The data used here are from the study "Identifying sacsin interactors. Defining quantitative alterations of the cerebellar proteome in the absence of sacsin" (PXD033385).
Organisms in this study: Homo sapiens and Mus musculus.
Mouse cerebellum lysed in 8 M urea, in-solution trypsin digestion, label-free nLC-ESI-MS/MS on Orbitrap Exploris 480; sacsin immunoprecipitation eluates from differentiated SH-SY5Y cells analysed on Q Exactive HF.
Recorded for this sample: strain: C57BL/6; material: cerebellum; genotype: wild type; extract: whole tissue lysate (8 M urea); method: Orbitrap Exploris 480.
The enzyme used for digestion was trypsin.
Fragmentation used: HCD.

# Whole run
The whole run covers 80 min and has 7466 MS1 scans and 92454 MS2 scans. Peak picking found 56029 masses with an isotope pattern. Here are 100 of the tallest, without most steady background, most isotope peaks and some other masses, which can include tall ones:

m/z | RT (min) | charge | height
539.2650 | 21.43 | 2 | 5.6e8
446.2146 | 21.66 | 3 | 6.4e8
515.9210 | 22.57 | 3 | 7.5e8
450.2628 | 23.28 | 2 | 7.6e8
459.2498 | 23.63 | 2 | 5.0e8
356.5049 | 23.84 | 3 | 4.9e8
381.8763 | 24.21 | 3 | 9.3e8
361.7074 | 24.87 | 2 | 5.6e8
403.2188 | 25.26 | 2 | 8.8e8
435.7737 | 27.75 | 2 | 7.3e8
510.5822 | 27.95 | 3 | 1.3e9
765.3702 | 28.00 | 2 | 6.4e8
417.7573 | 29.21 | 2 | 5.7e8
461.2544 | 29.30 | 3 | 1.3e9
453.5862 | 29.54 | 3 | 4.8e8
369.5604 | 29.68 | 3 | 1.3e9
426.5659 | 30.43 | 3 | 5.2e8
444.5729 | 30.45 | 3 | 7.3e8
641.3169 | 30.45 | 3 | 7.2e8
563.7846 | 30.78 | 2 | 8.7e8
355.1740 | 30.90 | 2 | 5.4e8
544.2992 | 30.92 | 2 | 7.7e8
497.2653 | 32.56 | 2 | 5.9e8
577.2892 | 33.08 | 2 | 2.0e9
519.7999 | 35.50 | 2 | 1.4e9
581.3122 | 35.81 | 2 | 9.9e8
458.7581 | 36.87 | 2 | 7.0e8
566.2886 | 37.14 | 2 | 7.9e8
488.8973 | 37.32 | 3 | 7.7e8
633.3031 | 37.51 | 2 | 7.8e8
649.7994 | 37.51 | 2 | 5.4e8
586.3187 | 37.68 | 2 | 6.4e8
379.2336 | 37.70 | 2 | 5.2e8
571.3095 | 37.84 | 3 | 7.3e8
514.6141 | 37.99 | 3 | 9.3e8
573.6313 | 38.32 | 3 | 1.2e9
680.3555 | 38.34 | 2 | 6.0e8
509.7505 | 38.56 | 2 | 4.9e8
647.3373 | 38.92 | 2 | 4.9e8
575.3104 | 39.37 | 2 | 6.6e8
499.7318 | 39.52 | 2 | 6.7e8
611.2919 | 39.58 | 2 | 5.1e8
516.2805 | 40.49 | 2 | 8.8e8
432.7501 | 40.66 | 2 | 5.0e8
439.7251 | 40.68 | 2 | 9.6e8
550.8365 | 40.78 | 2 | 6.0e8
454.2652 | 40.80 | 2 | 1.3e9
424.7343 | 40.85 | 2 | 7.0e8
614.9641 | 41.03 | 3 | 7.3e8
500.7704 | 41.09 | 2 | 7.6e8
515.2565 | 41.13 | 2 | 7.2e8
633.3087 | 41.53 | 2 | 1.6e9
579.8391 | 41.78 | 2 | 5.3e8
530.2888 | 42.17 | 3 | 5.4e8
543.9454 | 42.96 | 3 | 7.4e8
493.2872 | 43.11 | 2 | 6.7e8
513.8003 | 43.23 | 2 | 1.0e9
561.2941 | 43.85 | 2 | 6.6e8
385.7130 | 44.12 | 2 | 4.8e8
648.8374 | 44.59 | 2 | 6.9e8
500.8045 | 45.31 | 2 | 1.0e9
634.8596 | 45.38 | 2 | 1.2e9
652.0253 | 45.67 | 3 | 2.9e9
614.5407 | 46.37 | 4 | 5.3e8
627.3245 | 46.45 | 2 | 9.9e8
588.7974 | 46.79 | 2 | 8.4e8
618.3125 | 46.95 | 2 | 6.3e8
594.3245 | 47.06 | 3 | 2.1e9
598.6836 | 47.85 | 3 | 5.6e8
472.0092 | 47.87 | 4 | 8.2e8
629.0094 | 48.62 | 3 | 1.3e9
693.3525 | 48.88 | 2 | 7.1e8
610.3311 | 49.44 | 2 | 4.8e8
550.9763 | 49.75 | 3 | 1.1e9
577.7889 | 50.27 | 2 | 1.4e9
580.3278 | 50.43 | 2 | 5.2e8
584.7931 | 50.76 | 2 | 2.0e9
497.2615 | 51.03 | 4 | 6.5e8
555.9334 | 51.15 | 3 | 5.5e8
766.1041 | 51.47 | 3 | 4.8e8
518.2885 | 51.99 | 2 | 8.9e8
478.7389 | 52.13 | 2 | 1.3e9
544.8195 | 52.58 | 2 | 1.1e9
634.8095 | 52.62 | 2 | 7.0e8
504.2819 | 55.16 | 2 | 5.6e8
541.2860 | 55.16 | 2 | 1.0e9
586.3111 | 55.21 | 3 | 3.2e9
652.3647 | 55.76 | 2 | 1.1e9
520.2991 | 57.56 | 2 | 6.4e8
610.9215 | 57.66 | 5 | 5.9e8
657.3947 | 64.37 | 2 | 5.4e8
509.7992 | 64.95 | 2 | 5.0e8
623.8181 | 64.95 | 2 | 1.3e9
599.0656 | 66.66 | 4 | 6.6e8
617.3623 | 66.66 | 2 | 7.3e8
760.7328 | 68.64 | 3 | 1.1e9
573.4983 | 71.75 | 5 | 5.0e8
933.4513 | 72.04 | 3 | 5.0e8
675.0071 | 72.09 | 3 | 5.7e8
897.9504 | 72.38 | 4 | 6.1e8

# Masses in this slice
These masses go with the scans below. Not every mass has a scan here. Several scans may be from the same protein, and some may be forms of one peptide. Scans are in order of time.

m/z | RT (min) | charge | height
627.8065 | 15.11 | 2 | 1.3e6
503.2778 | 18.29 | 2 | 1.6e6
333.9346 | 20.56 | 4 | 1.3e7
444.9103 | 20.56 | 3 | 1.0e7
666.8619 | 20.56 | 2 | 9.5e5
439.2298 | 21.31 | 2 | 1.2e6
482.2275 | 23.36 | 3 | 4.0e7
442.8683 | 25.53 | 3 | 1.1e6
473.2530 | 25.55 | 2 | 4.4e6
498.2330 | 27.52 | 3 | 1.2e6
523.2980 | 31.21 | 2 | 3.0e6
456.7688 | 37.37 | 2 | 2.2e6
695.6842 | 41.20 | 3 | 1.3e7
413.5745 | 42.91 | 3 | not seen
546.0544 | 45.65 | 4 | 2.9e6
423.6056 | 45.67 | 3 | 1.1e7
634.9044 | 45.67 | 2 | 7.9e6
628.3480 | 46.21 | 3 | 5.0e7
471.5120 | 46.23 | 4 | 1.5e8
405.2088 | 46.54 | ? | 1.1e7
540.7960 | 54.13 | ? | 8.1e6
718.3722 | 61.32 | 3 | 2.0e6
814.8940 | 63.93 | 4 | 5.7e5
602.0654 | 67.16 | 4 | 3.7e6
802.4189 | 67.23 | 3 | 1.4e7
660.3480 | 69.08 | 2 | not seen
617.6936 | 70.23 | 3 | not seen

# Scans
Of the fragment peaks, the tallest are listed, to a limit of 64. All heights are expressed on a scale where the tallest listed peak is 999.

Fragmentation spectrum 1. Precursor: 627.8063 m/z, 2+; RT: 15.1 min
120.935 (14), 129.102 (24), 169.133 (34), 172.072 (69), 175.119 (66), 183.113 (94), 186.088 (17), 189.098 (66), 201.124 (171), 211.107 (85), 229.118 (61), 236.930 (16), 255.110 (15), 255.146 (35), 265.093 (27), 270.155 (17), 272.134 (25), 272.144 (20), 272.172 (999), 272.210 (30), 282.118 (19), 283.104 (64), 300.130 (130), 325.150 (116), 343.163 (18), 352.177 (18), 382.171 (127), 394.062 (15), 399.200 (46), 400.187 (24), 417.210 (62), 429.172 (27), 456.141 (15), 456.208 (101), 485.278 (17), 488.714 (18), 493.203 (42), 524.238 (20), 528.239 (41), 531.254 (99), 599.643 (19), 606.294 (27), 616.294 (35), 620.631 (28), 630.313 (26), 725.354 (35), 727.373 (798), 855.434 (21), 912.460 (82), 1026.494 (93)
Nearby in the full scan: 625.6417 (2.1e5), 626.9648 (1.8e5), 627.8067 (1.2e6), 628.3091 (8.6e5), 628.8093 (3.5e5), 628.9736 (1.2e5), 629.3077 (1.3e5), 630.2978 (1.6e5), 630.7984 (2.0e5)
Interpreted peaks:
m/z 172.072: internal NG
m/z 175.119: y1
m/z 186.088: internal GQ
m/z 201.124: a2
m/z 211.107: b2-H2O
m/z 229.118: b2
m/z 255.146: y2-NH3
m/z 272.172: y2
m/z 300.130: internal NGQ
m/z 325.150: b3-H2O
m/z 343.163: b3
m/z 382.171: b4-H2O
m/z 399.200: internal VNGQ
m/z 400.187: b4
m/z 456.208: internal PVGSD
m/z 528.239: b5
m/z 531.254: y5
m/z 630.313: y6
m/z 727.373: y7
m/z 855.434: y8
m/z 912.460: y9
m/z 1026.494: y10
Top candidate: EVNGQPVGSDPR
Est. probability: 99%
Source protein: MAGUK p55 subfamily member 2 (Mpp2, Q9WV34)

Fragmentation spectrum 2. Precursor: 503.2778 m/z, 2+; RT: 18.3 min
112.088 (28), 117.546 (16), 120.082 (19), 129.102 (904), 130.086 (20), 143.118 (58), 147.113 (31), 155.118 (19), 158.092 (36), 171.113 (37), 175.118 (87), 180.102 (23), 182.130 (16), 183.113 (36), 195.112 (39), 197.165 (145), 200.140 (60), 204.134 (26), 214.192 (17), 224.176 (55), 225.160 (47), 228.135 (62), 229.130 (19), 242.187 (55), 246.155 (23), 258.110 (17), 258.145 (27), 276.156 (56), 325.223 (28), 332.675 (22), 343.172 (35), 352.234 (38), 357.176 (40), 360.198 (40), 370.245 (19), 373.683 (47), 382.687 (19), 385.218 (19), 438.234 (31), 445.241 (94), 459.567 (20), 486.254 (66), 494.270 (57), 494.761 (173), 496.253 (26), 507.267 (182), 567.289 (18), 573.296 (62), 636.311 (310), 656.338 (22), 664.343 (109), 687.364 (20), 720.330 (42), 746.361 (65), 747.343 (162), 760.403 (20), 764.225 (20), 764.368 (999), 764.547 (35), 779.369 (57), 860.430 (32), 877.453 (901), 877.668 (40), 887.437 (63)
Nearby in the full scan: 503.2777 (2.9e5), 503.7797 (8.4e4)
Interpreted peaks:
m/z 112.088: immonium R-NH3
m/z 120.082: immonium F
m/z 158.092: y1-NH3
m/z 175.118: y1
m/z 214.192: a2
m/z 224.176: b2-H2O
m/z 225.160: b2-NH3
m/z 229.130: y2-NH3
m/z 242.187: b2
m/z 246.155: y2
m/z 258.110: internal QE
m/z 343.172: y3-NH3
m/z 352.234: b3-H2O
m/z 360.198: y3
m/z 370.245: b3
m/z 373.683: y6-H2O++
m/z 382.687: y6++
m/z 494.270: prec-H2O++
m/z 494.761: prec-NH3++
m/z 507.267: y4
m/z 636.311: y5
m/z 746.361: y6-H2O
m/z 747.343: y6-NH3
m/z 760.403: b6
m/z 764.368: y6
m/z 860.430: y7-NH3
m/z 877.453: y7
Top candidate: KLQEFNAR
Est. probability: 99%
Source protein: Calcium/calmodulin-dependent protein kinase type IV (Camk4, P08414)

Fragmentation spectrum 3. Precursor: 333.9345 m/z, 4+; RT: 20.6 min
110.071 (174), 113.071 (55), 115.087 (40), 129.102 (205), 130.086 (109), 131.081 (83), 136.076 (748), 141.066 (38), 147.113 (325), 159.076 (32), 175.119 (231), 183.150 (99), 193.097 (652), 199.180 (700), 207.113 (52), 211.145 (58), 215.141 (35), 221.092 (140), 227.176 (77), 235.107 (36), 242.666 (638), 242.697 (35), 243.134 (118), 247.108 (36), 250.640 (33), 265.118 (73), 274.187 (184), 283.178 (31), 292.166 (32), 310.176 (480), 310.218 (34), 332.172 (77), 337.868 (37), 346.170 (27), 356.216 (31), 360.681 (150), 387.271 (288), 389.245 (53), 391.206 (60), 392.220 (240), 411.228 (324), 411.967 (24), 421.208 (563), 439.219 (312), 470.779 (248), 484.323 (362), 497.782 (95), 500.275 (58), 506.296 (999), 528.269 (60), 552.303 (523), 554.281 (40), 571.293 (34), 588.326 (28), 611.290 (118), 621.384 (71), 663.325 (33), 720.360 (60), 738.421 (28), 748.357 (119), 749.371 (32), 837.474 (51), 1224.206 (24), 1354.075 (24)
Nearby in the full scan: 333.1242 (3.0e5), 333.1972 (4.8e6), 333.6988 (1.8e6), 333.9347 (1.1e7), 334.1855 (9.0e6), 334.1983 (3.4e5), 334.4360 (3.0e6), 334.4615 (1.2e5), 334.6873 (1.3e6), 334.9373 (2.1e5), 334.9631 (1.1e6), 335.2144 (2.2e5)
Interpreted peaks:
m/z 110.071: immonium H
m/z 131.081: a2
m/z 136.076: immonium Y
m/z 141.066: b2-H2O
m/z 159.076: b2
m/z 175.119: y1
m/z 183.150: internal PL-CO
m/z 193.097: internal GY-CO
m/z 207.113: internal YA-CO
m/z 211.145: internal PL
m/z 221.092: internal GY
m/z 235.107: internal YA
m/z 242.666: y4++
m/z 274.187: y2
m/z 337.868: y8+++
m/z 387.271: y3
m/z 389.245: y6++
m/z 391.206: internal AYR
m/z 392.220: y9+++
m/z 411.228: y10+++
m/z 470.779: y7++
m/z 484.323: y4
m/z 497.782: y8-NH3++
m/z 506.296: y8++
m/z 528.269: internal AYRH
m/z 554.281: internal YRHP
m/z 571.293: b10-NH3++
m/z 621.384: y5
Top candidate: TGYAYRHPLVR
Est. probability: 99%
Source protein: Gamma-adducin (Add3, Q9QYB5)

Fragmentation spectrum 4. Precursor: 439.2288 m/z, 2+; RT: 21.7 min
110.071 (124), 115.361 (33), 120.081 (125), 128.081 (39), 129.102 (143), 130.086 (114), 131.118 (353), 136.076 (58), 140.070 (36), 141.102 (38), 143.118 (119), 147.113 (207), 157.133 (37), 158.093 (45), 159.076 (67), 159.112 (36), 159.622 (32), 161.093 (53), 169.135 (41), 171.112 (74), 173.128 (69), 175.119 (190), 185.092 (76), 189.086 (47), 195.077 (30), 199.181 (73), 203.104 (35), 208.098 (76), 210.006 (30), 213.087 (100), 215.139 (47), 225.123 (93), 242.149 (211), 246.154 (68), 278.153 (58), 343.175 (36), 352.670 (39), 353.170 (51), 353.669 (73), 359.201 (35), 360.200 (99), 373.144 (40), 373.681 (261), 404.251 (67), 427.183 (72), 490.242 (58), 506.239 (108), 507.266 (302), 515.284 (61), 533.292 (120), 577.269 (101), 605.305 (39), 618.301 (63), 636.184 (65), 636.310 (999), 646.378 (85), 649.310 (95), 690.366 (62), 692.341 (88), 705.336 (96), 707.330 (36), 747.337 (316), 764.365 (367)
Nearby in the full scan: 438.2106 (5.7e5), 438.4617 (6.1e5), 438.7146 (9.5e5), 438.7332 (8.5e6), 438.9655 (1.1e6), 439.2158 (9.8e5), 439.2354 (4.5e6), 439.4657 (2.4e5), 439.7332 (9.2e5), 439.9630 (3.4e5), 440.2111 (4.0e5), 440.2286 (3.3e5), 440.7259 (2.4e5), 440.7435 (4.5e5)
Compared with scan 2, this peptide measures about 128.10 Da lighter. Shared peaks include scan 2's y1, y2, y3, y4, y5 and y6. Moved by the same mass: scan 2's b3 to 242.149 (b2 here).
Interpreted peaks:
m/z 120.081: immonium F
m/z 158.093: y1-NH3
m/z 175.119: y1
m/z 225.123: b2-NH3
m/z 242.149: b2
m/z 246.154: y2
m/z 343.175: y3-NH3
m/z 360.200: y3
m/z 373.681: y6-H2O++
m/z 490.242: y4-NH3
m/z 507.266: y4
m/z 618.301: y5-H2O
m/z 636.310: y5
m/z 747.337: y6-NH3
m/z 764.365: y6
Top candidate: LQEFNAR
Est. probability: 99%
Source protein: Calcium/calmodulin-dependent protein kinase type IV (Camk4, P08414)

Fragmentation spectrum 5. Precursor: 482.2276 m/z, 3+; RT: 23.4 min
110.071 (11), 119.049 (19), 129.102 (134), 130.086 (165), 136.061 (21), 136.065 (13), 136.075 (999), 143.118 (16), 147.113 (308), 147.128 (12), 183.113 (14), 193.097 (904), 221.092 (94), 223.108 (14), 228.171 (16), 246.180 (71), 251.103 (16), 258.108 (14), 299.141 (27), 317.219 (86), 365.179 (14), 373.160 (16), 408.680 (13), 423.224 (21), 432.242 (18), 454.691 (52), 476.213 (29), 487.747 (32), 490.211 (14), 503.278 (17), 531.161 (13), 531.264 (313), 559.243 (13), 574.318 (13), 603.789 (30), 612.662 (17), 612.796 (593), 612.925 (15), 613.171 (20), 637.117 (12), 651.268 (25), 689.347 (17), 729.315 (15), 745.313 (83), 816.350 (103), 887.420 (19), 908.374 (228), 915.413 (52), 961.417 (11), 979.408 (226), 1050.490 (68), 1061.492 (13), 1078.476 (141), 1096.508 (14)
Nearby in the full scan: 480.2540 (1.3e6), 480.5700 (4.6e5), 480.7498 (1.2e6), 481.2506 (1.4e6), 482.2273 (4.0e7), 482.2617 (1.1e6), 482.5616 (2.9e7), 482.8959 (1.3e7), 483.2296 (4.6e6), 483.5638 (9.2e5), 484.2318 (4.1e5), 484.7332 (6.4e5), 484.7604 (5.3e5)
Interpreted peaks:
m/z 129.102: y1-H2O
m/z 130.086: y1-NH3
m/z 136.075: immonium Y
m/z 147.113: y1
m/z 193.097: a2
m/z 221.092: b2
m/z 223.108: internal YS-CO
m/z 228.171: y2-H2O
m/z 246.180: y2
m/z 251.103: internal YS
m/z 258.108: internal DAA
m/z 317.219: y3
m/z 423.224: y8++
m/z 432.242: y4
m/z 487.747: y9++
m/z 503.278: y5
m/z 531.264: y10++
m/z 574.318: y6
m/z 603.789: y11-H2O++
m/z 612.796: y11++
m/z 689.347: y7
Top candidate: GYYSERDAADAVK
Est. probability: 99%
Source protein: a variant or close relative of Calcium/calmodulin-dependent protein kinase type IV (Camk4, P08414)

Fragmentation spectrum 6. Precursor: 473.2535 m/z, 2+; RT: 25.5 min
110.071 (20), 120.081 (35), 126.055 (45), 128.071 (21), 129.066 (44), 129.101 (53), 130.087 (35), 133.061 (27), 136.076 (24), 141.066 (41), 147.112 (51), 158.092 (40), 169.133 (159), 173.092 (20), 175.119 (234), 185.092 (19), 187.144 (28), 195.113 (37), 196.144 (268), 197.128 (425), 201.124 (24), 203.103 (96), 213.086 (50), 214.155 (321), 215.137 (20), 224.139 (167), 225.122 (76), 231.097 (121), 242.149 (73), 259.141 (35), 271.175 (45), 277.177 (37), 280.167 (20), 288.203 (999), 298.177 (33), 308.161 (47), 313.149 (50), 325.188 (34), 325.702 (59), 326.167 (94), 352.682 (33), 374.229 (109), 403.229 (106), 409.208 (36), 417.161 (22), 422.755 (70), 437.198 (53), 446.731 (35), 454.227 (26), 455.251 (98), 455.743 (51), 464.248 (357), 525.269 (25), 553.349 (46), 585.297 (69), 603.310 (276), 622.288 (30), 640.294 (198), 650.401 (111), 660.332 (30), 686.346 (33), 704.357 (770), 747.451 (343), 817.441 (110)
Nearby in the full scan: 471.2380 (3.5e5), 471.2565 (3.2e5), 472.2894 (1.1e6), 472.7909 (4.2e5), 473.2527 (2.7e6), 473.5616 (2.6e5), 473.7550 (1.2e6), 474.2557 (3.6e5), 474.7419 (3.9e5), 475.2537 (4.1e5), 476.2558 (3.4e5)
Interpreted peaks:
m/z 158.092: y1-NH3
m/z 175.119: y1
m/z 187.144: internal LT-CO
m/z 197.128: internal LT-H2O
m/z 203.103: internal TE-CO
m/z 213.086: internal TE-H2O
m/z 214.155: a2
m/z 215.137: internal LT
m/z 224.139: b2-H2O
m/z 225.122: b2-NH3
m/z 231.097: internal TE
m/z 242.149: b2
m/z 271.175: y2-NH3
m/z 288.203: y2
m/z 325.188: b3-H2O
m/z 326.167: b3-NH3
m/z 352.682: y6++
m/z 403.229: y3
m/z 417.161: internal TEAD
m/z 454.227: b4-H2O
m/z 464.248: prec-H2O++
m/z 525.269: b5-H2O
m/z 585.297: y5-H2O
m/z 603.310: y5
m/z 640.294: b6-H2O
m/z 686.346: y6-H2O
m/z 704.357: y6
m/z 817.441: y7
Top candidate: QLTEADLR
Est. probability: 99%
Source protein: MAGUK p55 subfamily member 2 (Mpp2, Q9WV34)

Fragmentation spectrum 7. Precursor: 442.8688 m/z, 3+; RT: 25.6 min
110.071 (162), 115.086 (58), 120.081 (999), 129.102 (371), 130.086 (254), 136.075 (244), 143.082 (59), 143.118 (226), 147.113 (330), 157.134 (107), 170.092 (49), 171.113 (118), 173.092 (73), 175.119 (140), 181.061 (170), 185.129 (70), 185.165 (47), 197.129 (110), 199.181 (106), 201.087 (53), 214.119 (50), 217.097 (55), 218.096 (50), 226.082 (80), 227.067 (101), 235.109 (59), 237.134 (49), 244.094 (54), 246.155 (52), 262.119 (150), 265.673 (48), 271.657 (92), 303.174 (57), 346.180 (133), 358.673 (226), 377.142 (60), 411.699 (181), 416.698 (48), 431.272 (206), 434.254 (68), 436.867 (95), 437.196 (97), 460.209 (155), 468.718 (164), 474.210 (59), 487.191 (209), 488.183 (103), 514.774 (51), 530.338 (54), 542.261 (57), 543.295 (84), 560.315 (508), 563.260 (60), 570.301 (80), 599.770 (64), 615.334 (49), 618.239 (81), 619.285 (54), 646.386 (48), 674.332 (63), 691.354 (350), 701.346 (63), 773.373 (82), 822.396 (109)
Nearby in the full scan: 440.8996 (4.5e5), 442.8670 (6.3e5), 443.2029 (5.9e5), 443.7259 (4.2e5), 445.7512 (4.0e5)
Interpreted peaks:
m/z 120.081: immonium F
m/z 129.102: y1-H2O
m/z 130.086: y1-NH3
m/z 147.113: y1
m/z 226.082: b2-H2O
m/z 227.067: b2-NH3
m/z 244.094: b2
m/z 262.119: internal FN
m/z 271.657: y4-H2O++
m/z 346.180: y5++
m/z 377.142: internal DFN
m/z 411.699: y6++
m/z 431.272: y3
m/z 436.867: prec-H2O+++
m/z 437.196: prec-NH3+++
m/z 460.209: y7-NH3++
m/z 468.718: y7++
m/z 487.191: b4-H2O
m/z 542.261: y8++
m/z 560.315: y4
m/z 599.770: y9++
m/z 618.239: b5-H2O
m/z 674.332: y5-NH3
m/z 691.354: y5
m/z 822.396: y6
Top candidate: QDFNMMEQRK
Est. probability: 99%
Source protein: Gamma-adducin (Add3, Q9QYB5)

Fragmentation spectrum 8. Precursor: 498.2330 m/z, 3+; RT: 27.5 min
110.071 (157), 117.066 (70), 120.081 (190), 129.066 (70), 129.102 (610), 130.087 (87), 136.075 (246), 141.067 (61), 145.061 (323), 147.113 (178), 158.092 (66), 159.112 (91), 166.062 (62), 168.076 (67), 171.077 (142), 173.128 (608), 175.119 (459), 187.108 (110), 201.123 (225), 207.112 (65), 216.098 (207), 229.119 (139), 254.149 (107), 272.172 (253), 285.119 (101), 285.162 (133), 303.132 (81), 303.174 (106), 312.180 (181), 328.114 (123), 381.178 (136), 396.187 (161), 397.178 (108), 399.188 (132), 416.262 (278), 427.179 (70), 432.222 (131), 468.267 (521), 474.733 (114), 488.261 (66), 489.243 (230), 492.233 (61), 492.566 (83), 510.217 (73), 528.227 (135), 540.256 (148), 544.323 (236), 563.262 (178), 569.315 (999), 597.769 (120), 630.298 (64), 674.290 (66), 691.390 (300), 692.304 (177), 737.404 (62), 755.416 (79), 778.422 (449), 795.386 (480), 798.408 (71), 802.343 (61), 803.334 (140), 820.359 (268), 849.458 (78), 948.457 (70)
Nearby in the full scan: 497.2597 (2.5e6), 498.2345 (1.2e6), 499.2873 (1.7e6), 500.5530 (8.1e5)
Interpreted peaks:
m/z 158.092: a2
m/z 168.076: b2-H2O
m/z 175.119: y1
m/z 303.174: y2
m/z 396.187: b4-H2O
m/z 397.178: b4-NH3
m/z 432.222: y3
m/z 474.733: y7++
m/z 492.233: prec-H2O+++
m/z 492.566: prec-NH3+++
m/z 540.256: y8++
m/z 563.262: y4
m/z 597.769: y9++
m/z 674.290: y5-H2O
m/z 692.304: y5
m/z 802.343: y6-H2O
m/z 803.334: y6-NH3
m/z 820.359: y6
m/z 948.457: y7
Top candidate: QGIDMKQEMEQR
Est. probability: 99%
Source protein: Kinesin-like protein KIF1A (Kif1a, P33173)
Probably co-isolated: SGASFQGALR [z=2] - b2 145.061, b3 216.098, b4 303.132, y4 416.262, y5 544.323, y6 691.390, y7 778.422, y8 849.458

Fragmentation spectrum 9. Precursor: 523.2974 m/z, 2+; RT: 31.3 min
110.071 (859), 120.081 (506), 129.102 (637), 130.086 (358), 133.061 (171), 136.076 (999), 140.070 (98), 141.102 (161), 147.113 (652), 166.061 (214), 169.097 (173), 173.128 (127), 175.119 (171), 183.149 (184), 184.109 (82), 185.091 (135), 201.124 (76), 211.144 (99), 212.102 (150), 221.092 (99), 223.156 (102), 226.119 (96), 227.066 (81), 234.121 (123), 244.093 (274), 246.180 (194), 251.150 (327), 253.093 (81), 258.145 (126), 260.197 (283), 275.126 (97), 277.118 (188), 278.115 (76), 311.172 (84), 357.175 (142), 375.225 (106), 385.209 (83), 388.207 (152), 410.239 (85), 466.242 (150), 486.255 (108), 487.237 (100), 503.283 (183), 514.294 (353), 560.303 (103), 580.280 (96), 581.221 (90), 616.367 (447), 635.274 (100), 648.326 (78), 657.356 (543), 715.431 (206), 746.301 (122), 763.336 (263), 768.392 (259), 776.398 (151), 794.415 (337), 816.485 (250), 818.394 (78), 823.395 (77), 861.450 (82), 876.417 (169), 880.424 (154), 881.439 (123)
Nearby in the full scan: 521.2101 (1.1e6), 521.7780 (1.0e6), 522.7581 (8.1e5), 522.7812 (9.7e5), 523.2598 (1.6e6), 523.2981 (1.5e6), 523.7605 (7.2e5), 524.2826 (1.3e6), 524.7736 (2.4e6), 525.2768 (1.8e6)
Interpreted peaks:
m/z 129.102: y1-H2O
m/z 130.086: y1-NH3
m/z 147.113: y1
m/z 212.102: b2-H2O
m/z 260.197: y2
m/z 357.175: internal IQD
m/z 375.225: y3
m/z 486.255: y4-NH3
m/z 503.283: y4
m/z 514.294: prec-H2O++
m/z 616.367: y5
m/z 715.431: y6
m/z 768.392: b7-H2O
m/z 816.485: y7
Top candidate: QTTVIQDLK
Est. probability: 99%
Source protein: Early endosome antigen 1 (Eea1, Q8BL66)

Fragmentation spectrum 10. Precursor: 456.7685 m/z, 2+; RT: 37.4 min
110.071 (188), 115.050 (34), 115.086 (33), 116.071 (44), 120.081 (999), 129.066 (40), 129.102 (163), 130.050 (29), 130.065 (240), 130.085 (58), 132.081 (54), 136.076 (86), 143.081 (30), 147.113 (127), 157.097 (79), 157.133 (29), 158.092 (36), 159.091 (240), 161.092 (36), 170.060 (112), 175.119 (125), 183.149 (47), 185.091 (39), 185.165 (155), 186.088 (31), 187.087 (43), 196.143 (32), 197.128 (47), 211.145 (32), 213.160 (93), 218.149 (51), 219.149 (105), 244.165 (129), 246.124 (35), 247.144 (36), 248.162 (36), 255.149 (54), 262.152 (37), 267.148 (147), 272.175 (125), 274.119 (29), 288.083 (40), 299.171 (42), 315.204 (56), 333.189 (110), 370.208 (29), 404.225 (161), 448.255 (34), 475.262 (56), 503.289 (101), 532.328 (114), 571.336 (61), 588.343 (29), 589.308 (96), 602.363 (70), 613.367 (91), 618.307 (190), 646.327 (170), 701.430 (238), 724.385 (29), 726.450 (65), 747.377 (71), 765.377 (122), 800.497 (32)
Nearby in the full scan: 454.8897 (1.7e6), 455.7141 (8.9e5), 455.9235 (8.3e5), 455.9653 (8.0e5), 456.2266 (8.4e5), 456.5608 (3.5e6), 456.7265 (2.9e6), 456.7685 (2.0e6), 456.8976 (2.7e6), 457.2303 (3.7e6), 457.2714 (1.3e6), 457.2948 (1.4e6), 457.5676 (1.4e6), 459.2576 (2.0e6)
Interpreted peaks:
m/z 129.102: y1-H2O
m/z 130.085: y1-NH3
m/z 147.113: y1
m/z 159.091: immonium W
m/z 244.165: y2
m/z 272.175: a2
m/z 315.204: y3
m/z 448.255: prec-NH3++
m/z 613.367: y6
m/z 726.450: y7
Top candidate: WINAIAPK
Est. probability: 99%
Source protein: Protein FAM185A (Fam185a, Q7TPD2)
Probably co-isolated: VFTSWTGGGAAASR [z=3] - y1 175.119, b2 247.144, y2 262.152, y3 333.189, y4 404.225, y5 475.262, y7 589.308, y8 646.327, y9 747.377

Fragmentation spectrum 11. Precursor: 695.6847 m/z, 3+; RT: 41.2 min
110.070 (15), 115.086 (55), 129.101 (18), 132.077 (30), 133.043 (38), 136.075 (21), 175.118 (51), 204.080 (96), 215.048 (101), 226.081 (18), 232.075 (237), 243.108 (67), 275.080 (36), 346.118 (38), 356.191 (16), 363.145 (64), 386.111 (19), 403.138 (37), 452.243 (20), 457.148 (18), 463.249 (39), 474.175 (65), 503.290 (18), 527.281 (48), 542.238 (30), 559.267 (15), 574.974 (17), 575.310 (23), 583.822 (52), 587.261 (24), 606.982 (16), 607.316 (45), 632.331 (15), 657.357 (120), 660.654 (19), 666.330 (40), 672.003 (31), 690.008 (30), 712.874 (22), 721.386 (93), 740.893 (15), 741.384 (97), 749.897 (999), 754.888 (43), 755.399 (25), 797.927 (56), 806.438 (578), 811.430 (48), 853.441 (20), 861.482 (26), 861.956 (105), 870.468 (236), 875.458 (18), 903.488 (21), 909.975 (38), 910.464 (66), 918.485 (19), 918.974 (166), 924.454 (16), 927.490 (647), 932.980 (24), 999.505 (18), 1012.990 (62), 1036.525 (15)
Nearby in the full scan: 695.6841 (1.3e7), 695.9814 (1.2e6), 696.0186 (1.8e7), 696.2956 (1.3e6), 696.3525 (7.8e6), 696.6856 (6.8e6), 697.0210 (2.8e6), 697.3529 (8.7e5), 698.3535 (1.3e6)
Interpreted peaks:
m/z 110.070: immonium H
m/z 133.043: immonium C(cam)
m/z 175.118: y1
m/z 204.080: a2
m/z 232.075: b2
m/z 243.108: internal NQ
m/z 275.080: internal C[Carbamidomethyl]N
m/z 346.118: b3
m/z 356.191: internal NQL
m/z 403.138: internal C[Carbamidomethyl]NQ
m/z 457.148: b4-NH3
m/z 463.249: y7++
m/z 474.175: b4
m/z 503.290: y4
m/z 527.281: y8++
m/z 559.267: a5
m/z 575.310: y9-NH3++
m/z 583.822: y9++
m/z 587.261: b5
m/z 632.331: y5
m/z 657.357: y10++
m/z 672.003: y16+++
m/z 690.008: prec-NH3+++
m/z 712.874: y11-NH3++
m/z 721.386: y11++
m/z 740.893: y12-H2O++
m/z 741.384: y12-NH3++
m/z 749.897: y12++
m/z 797.927: y13-NH3++
m/z 806.438: y13++
m/z 861.956: y14-NH3++
m/z 870.468: y14++
m/z 918.485: y15-H2O++
m/z 918.974: y15-NH3++
m/z 927.490: y15++
m/z 1036.525: y8-NH3
Top candidate: AC[Carbamidomethyl]NQLGQFLQHRETNLR
Est. probability: 99%
Source protein: AP-2 complex subunit alpha-2 (Ap2a2, P17427) (or a close relative)

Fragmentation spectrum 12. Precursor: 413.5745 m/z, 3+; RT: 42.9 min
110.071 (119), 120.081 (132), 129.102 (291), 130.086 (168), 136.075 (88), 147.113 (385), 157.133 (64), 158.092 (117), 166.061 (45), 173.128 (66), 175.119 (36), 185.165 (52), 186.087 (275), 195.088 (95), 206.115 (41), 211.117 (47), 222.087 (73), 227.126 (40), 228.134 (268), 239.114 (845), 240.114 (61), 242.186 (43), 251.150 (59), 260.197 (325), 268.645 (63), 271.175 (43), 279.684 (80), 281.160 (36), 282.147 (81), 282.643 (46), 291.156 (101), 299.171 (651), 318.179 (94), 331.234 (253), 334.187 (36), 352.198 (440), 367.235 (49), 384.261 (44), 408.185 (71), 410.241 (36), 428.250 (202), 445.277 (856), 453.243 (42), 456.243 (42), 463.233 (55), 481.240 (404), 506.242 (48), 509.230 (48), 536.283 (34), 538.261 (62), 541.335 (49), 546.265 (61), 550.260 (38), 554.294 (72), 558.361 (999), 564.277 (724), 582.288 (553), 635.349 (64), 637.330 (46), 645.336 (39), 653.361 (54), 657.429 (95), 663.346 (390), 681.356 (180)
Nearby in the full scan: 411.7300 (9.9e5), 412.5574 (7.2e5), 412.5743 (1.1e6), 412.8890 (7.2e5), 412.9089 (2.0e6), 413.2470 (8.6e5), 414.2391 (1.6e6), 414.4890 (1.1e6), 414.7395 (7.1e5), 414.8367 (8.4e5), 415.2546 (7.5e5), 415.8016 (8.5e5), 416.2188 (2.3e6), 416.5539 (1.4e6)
Interpreted peaks:
m/z 110.071: immonium H
m/z 129.102: y1-H2O
m/z 130.086: y1-NH3
m/z 147.113: y1
m/z 158.092: internal NA-CO
m/z 186.087: internal NA
m/z 211.117: a2
m/z 228.134: internal IN
m/z 239.114: b2
m/z 240.114: b2 isotope
m/z 242.186: y2-H2O
m/z 251.150: internal HI
m/z 260.197: y2
m/z 279.684: y5++
m/z 282.643: b5-H2O++
m/z 299.171: internal INA
m/z 331.234: y3
m/z 334.187: b3-H2O
m/z 352.198: b3
m/z 428.250: y4-NH3
m/z 445.277: y4
m/z 453.243: a4
m/z 463.233: b4-H2O
m/z 481.240: b4
m/z 541.335: y5-NH3
m/z 554.294: a5
m/z 558.361: y5
m/z 564.277: b5-H2O
m/z 582.288: b5
m/z 653.361: a6
m/z 657.429: y6
m/z 663.346: b6-H2O
m/z 681.356: b6
Top candidate: THIETVINALK
Est. probability: 99%
Source protein: AP-2 complex subunit alpha-2 (Ap2a2, P17427)

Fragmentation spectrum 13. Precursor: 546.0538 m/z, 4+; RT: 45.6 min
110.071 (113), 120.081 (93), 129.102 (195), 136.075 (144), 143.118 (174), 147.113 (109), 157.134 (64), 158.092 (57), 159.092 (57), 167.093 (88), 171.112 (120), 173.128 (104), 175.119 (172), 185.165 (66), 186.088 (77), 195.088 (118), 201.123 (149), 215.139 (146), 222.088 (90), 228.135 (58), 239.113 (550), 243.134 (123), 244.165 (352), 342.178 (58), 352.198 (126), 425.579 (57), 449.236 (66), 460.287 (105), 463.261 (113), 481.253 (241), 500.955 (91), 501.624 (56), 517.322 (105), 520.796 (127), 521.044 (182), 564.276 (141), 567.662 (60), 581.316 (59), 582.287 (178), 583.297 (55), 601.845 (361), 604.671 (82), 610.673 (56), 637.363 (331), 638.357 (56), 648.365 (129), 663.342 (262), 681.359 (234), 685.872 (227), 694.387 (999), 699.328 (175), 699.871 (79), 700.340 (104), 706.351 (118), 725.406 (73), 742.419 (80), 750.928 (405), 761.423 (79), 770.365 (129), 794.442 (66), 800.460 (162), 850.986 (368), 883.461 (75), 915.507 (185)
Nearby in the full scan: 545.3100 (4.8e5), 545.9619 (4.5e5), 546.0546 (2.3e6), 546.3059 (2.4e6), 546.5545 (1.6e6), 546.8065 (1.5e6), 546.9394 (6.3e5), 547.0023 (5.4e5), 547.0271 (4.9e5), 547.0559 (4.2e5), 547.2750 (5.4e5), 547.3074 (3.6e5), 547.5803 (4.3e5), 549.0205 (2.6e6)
Compared with scan 12, the neutral mass is about 942.48 Da heavier. Recurring here: that scan's b2, b3, b5 and b6. Shifted by that mass, divided by the ion's charge: that scan's y5++ to 750.928 (y13++ here).
Interpreted peaks:
m/z 110.071: immonium H
m/z 158.092: y1-NH3
m/z 173.128: internal TV-CO
m/z 175.119: y1
m/z 186.088: internal NA
m/z 201.123: internal TV
m/z 215.139: internal IE-CO
m/z 228.135: internal IN
m/z 239.113: b2
m/z 243.134: internal IE
m/z 352.198: b3
m/z 460.287: y4
m/z 463.261: y12+++
m/z 481.253: y8++
m/z 500.955: y13+++
m/z 520.796: y18++++
m/z 521.044: y18++++ isotope
m/z 564.276: b5-H2O
m/z 567.662: y15+++
m/z 582.287: b5
m/z 601.845: y10++
m/z 610.673: y16+++
m/z 637.363: y11++
m/z 648.365: y17+++
m/z 663.342: b6-H2O
m/z 681.359: b6
m/z 685.872: y12-NH3++
m/z 694.387: y12++
m/z 742.419: y13-NH3++
m/z 750.928: y13++
m/z 794.442: b7
m/z 800.460: y14++
m/z 850.986: y15++
m/z 915.507: y16++
Top candidate: THIETVINALKTERDVSVR
Est. probability: 99%
Source protein: AP-2 complex subunit alpha-2 (Ap2a2, P17427)

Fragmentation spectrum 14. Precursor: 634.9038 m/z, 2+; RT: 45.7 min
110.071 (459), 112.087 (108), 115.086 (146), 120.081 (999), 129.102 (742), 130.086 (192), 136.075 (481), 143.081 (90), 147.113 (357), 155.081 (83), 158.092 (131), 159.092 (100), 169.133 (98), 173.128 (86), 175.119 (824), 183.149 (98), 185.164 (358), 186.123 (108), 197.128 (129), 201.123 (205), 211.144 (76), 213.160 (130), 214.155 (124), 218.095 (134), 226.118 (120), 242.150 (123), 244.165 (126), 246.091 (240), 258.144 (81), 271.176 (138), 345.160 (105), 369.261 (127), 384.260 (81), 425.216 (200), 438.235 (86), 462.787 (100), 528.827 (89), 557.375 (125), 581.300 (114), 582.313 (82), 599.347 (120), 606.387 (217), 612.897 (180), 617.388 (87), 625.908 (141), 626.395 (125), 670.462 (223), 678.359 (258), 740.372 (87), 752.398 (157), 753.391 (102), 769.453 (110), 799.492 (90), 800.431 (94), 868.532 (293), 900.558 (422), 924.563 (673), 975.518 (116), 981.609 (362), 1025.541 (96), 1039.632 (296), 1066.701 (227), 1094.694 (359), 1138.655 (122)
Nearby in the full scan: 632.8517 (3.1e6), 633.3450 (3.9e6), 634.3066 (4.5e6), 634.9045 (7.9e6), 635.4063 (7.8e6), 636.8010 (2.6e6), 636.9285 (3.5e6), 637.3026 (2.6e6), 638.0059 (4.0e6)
Interpreted peaks:
m/z 112.087: immonium R-NH3
m/z 158.092: y1-NH3
m/z 175.119: y1
m/z 185.164: a2
m/z 213.160: b2
m/z 271.176: y2-NH3
m/z 369.261: b3
m/z 384.260: y3-NH3
m/z 528.827: y9++
m/z 557.375: y5
m/z 582.313: b5-NH3
m/z 599.347: b5
m/z 625.908: prec-H2O++
m/z 626.395: prec-NH3++
m/z 670.462: y6
m/z 769.453: b7
m/z 799.492: y7
m/z 868.532: b8
m/z 900.558: y8
m/z 981.609: b9
m/z 1039.632: y9-NH3
m/z 1066.701: a10
m/z 1094.694: b10
Top candidate: IVRTEIGVLLR
Est. probability: 99%
Source protein: Calcium/calmodulin-dependent protein kinase type IV (Camk4, P08414)

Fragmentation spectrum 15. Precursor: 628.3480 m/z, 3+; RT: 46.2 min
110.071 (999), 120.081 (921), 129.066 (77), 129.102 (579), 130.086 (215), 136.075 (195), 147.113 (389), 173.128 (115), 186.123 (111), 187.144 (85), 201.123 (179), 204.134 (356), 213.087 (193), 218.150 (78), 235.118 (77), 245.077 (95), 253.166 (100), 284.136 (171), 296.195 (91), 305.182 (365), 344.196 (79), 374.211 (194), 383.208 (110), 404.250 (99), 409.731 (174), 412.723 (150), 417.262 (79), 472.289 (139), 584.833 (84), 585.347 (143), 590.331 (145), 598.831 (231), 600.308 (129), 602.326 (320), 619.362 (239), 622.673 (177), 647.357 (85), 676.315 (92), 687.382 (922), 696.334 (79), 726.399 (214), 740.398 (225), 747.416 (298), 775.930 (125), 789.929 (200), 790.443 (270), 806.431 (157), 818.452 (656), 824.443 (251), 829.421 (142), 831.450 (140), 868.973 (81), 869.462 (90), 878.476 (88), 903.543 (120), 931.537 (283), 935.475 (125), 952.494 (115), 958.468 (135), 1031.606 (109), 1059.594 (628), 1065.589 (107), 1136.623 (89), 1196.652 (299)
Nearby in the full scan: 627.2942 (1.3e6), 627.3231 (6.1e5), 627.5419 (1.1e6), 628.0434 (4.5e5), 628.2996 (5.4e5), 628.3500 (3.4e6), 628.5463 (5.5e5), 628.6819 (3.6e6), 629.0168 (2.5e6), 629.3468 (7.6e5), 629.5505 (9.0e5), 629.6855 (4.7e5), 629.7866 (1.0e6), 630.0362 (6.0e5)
Interpreted peaks:
m/z 110.071: immonium H
m/z 120.081: immonium F
m/z 129.102: y1-H2O
m/z 130.086: y1-NH3
m/z 147.113: y1
m/z 173.128: internal VT-CO
m/z 186.123: b3++
m/z 201.123: internal VT
m/z 204.134: y2
m/z 235.118: internal HP
m/z 253.166: b2-NH3
m/z 305.182: y3
m/z 344.196: y6++
m/z 374.211: b6++
m/z 383.208: internal PWV
m/z 404.250: y4
m/z 409.731: b7++
m/z 412.723: y7++
m/z 472.289: b4
m/z 590.331: y5
m/z 598.831: b10++
m/z 602.326: b5-NH3
m/z 619.362: b5
m/z 622.673: prec-NH3+++
m/z 647.357: b11++
m/z 687.382: y6
m/z 740.398: b12++
m/z 747.416: b6
m/z 789.929: b13++
m/z 806.431: y7-H2O
m/z 818.452: b7
m/z 824.443: y7
m/z 831.450: b14-H2O++
m/z 868.973: b15++
m/z 903.543: a8
m/z 931.537: b8
m/z 935.475: y8-NH3
m/z 952.494: y8
m/z 1031.606: a9
m/z 1059.594: b9
m/z 1065.589: y9
m/z 1136.623: y10
m/z 1196.652: b10
Top candidate: RLTTFQALQHPWVTGK
Est. probability: 99%
Source protein: Calcium/calmodulin-dependent protein kinase type IV (Camk4, P08414)

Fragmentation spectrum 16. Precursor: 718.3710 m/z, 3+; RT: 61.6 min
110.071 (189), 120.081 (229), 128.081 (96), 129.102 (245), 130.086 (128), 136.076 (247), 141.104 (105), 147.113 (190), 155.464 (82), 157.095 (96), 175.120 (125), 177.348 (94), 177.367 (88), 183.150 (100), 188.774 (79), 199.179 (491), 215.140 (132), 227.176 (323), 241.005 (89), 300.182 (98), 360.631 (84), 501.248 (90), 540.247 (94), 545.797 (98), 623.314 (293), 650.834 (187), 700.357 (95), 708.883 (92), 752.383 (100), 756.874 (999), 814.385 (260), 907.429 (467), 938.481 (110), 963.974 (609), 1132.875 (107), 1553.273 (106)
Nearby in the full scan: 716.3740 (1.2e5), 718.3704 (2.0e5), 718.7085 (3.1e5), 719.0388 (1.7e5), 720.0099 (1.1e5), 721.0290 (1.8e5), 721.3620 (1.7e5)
Interpreted peaks:
m/z 136.076: immonium Y
m/z 175.120: y1
m/z 199.179: a2
m/z 227.176: b2
m/z 623.314: y5
m/z 650.834: y11++
m/z 756.874: y13++
m/z 814.385: y14++
m/z 907.429: y15++
m/z 963.974: y16++
Top candidate: LILWDPDRYGTTVPYTSR
Est. probability: 90%
Source protein: MAGUK p55 subfamily member 2 (Mpp2, Q9WV34)

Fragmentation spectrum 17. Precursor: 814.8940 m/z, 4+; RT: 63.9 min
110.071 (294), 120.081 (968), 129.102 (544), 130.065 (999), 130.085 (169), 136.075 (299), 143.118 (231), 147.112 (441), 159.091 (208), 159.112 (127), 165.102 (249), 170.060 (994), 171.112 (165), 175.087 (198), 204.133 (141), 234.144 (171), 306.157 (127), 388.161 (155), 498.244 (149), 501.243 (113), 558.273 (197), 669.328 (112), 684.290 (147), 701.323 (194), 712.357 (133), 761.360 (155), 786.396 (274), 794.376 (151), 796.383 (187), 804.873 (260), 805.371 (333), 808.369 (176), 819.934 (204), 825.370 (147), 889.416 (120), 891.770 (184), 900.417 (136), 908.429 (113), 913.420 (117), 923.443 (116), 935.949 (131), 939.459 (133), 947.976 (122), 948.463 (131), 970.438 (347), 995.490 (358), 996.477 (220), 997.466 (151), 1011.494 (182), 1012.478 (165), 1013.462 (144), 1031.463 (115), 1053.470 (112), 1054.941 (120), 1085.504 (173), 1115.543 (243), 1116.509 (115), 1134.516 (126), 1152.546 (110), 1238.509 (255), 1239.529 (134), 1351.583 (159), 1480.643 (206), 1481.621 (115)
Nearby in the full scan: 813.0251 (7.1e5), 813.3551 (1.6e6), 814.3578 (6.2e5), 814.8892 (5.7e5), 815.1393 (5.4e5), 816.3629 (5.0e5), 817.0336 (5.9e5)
Interpreted peaks: -
Top candidate: no reliable match

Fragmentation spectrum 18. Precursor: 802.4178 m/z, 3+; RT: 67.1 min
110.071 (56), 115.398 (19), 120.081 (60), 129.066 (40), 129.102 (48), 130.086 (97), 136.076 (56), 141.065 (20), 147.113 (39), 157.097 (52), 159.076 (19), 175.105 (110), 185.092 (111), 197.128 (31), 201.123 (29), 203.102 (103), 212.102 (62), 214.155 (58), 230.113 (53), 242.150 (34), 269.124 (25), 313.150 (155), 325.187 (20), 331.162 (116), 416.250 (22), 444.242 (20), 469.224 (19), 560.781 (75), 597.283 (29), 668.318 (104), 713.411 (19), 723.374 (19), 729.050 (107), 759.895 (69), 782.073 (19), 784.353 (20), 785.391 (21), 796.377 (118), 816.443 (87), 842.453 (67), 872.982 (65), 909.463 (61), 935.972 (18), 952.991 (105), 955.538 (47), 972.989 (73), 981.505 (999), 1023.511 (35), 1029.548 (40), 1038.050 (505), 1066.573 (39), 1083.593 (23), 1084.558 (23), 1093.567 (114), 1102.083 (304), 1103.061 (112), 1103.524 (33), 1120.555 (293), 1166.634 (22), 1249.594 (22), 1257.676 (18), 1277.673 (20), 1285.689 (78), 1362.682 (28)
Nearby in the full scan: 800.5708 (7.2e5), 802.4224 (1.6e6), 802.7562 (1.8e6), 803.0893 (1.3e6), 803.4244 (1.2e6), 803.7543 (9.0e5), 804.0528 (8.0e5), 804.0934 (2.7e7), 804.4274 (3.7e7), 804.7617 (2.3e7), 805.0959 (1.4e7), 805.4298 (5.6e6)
Interpreted peaks:
m/z 136.076: immonium Y
m/z 175.105: a2
m/z 185.092: b2-H2O
m/z 203.102: b2
m/z 212.102: internal PN
m/z 214.155: internal QI-CO
m/z 230.113: internal TQ
m/z 242.150: internal QI
m/z 313.150: b3-H2O
m/z 325.187: internal PNL
m/z 331.162: b3
m/z 416.250: a4
m/z 444.242: b4
m/z 469.224: y3
m/z 560.781: y9++
m/z 597.283: y4
m/z 668.318: y5
m/z 759.895: y12++
m/z 796.377: y6
m/z 816.443: y13++
m/z 872.982: y14++
m/z 909.463: y7
m/z 952.991: y15++
m/z 972.989: y16-NH3++
m/z 981.505: y16++
m/z 1023.511: y8
m/z 1029.548: y17-NH3++
m/z 1038.050: y17++
m/z 1093.567: y18-NH3++
m/z 1102.083: y18++
m/z 1103.524: y9-NH3
m/z 1120.555: y9
m/z 1249.594: y10
m/z 1285.689: b11
m/z 1362.682: y11
Top candidate: TTQIGC[Carbamidomethyl]LLRLEPNLQAQMYR
Est. probability: 99%
Source protein: AP-2 complex subunit alpha-2 (Ap2a2, P17427)

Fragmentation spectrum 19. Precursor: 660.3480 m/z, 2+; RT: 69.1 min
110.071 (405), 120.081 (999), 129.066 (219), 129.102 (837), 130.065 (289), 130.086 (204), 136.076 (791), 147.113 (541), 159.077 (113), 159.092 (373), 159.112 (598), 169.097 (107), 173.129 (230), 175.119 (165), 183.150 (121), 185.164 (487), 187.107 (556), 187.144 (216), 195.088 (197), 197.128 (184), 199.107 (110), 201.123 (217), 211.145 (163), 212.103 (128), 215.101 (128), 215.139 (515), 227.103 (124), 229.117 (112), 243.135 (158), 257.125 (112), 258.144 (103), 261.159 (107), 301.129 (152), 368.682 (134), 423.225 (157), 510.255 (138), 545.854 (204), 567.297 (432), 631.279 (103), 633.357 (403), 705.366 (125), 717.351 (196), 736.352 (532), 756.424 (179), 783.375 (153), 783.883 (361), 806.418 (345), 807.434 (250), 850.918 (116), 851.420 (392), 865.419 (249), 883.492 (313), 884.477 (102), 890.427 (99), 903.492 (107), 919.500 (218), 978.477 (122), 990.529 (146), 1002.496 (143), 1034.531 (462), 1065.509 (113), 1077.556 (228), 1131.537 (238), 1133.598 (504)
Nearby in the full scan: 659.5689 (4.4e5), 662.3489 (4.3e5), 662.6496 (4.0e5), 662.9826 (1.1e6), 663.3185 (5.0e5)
Interpreted peaks:
m/z 120.081: immonium F
m/z 129.102: y1-H2O
m/z 130.086: y1-NH3
m/z 136.076: immonium Y
m/z 147.113: y1
m/z 215.139: a2
m/z 243.135: b2
m/z 756.424: y6
m/z 903.492: y7
m/z 990.529: y8
m/z 1077.556: y9
Top candidate: ELSSFYFSIVK
Est. probability: 99%
Source protein: Isoleucine--tRNA ligase, mitochondrial (Iars2, Q8BIJ6)

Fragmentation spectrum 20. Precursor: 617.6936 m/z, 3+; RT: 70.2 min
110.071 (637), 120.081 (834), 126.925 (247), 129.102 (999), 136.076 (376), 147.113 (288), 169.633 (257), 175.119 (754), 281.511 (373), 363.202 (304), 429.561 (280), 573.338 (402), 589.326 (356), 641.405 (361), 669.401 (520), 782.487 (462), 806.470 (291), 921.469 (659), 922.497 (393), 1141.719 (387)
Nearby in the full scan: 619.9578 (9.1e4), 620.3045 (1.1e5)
Interpreted peaks: -
Top candidate: no peptide assigned

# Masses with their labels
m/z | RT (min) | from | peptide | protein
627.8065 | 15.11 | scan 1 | EVNGQPVGSDPR | Mpp2
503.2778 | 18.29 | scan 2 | KLQEFNAR | Camk4
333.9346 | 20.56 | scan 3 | TGYAYRHPLVR | Add3
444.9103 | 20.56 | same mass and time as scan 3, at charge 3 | TGYAYRHPLVR | Add3
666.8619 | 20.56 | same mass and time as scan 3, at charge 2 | TGYAYRHPLVR | Add3
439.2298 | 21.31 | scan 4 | LQEFNAR | Camk4
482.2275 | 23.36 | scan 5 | GYYSERDAADAVK | a variant or close relative of Camk4
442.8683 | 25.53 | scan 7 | QDFNMMEQRK | Add3
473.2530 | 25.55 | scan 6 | QLTEADLR | Mpp2
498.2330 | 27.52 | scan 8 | QGIDMKQEMEQR | Kif1a
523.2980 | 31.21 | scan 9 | QTTVIQDLK | Eea1
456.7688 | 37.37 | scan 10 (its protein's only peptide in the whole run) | WINAIAPK | Fam185a (rests on one peptide)
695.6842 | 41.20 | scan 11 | AC[Carbamidomethyl]NQLGQFLQHRETNLR | Ap2a2 (or a close relative)
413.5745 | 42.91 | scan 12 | THIETVINALK | Ap2a2
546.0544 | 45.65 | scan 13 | THIETVINALKTERDVSVR | Ap2a2
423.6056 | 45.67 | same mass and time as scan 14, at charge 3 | IVRTEIGVLLR | Camk4
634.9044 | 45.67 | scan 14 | IVRTEIGVLLR | Camk4
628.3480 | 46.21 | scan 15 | RLTTFQALQHPWVTGK | Camk4
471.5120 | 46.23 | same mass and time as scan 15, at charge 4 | RLTTFQALQHPWVTGK | Camk4
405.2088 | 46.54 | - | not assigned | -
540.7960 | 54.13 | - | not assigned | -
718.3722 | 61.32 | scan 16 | LILWDPDRYGTTVPYTSR | Mpp2
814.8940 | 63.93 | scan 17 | not assigned | -
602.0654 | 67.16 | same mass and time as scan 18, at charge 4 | TTQIGC[Carbamidomethyl]LLRLEPNLQAQMYR | Ap2a2
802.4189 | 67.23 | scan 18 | TTQIGC[Carbamidomethyl]LLRLEPNLQAQMYR | Ap2a2
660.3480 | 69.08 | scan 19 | ELSSFYFSIVK | Iars2
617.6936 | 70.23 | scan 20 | not assigned | -

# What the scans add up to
- Scans 1, 6 and 16: 3 peptides of MAGUK p55 subfamily member 2 (Mpp2, Q9WV34). These scans cover residues 187-198, 370-387 and 492-499 of its 552 residues.
- Scans 2, 4, 5, 14 and 15: 5 peptides of Calcium/calmodulin-dependent protein kinase type IV (Camk4, P08414) or of its close relatives.
- Scans 3 and 7: 2 peptides of Gamma-adducin (Add3, Q9QYB5). These scans cover residues 47-56 and 385-395 of its 706 residues.
- Scans 11, 12, 13 and 18: 4 peptides of AP-2 complex subunit alpha-2 (Ap2a2, P17427). These scans cover residues 329-345, 367-385 and 897-916 of its 938 residues. 1 of the peptides could also come from a close relative.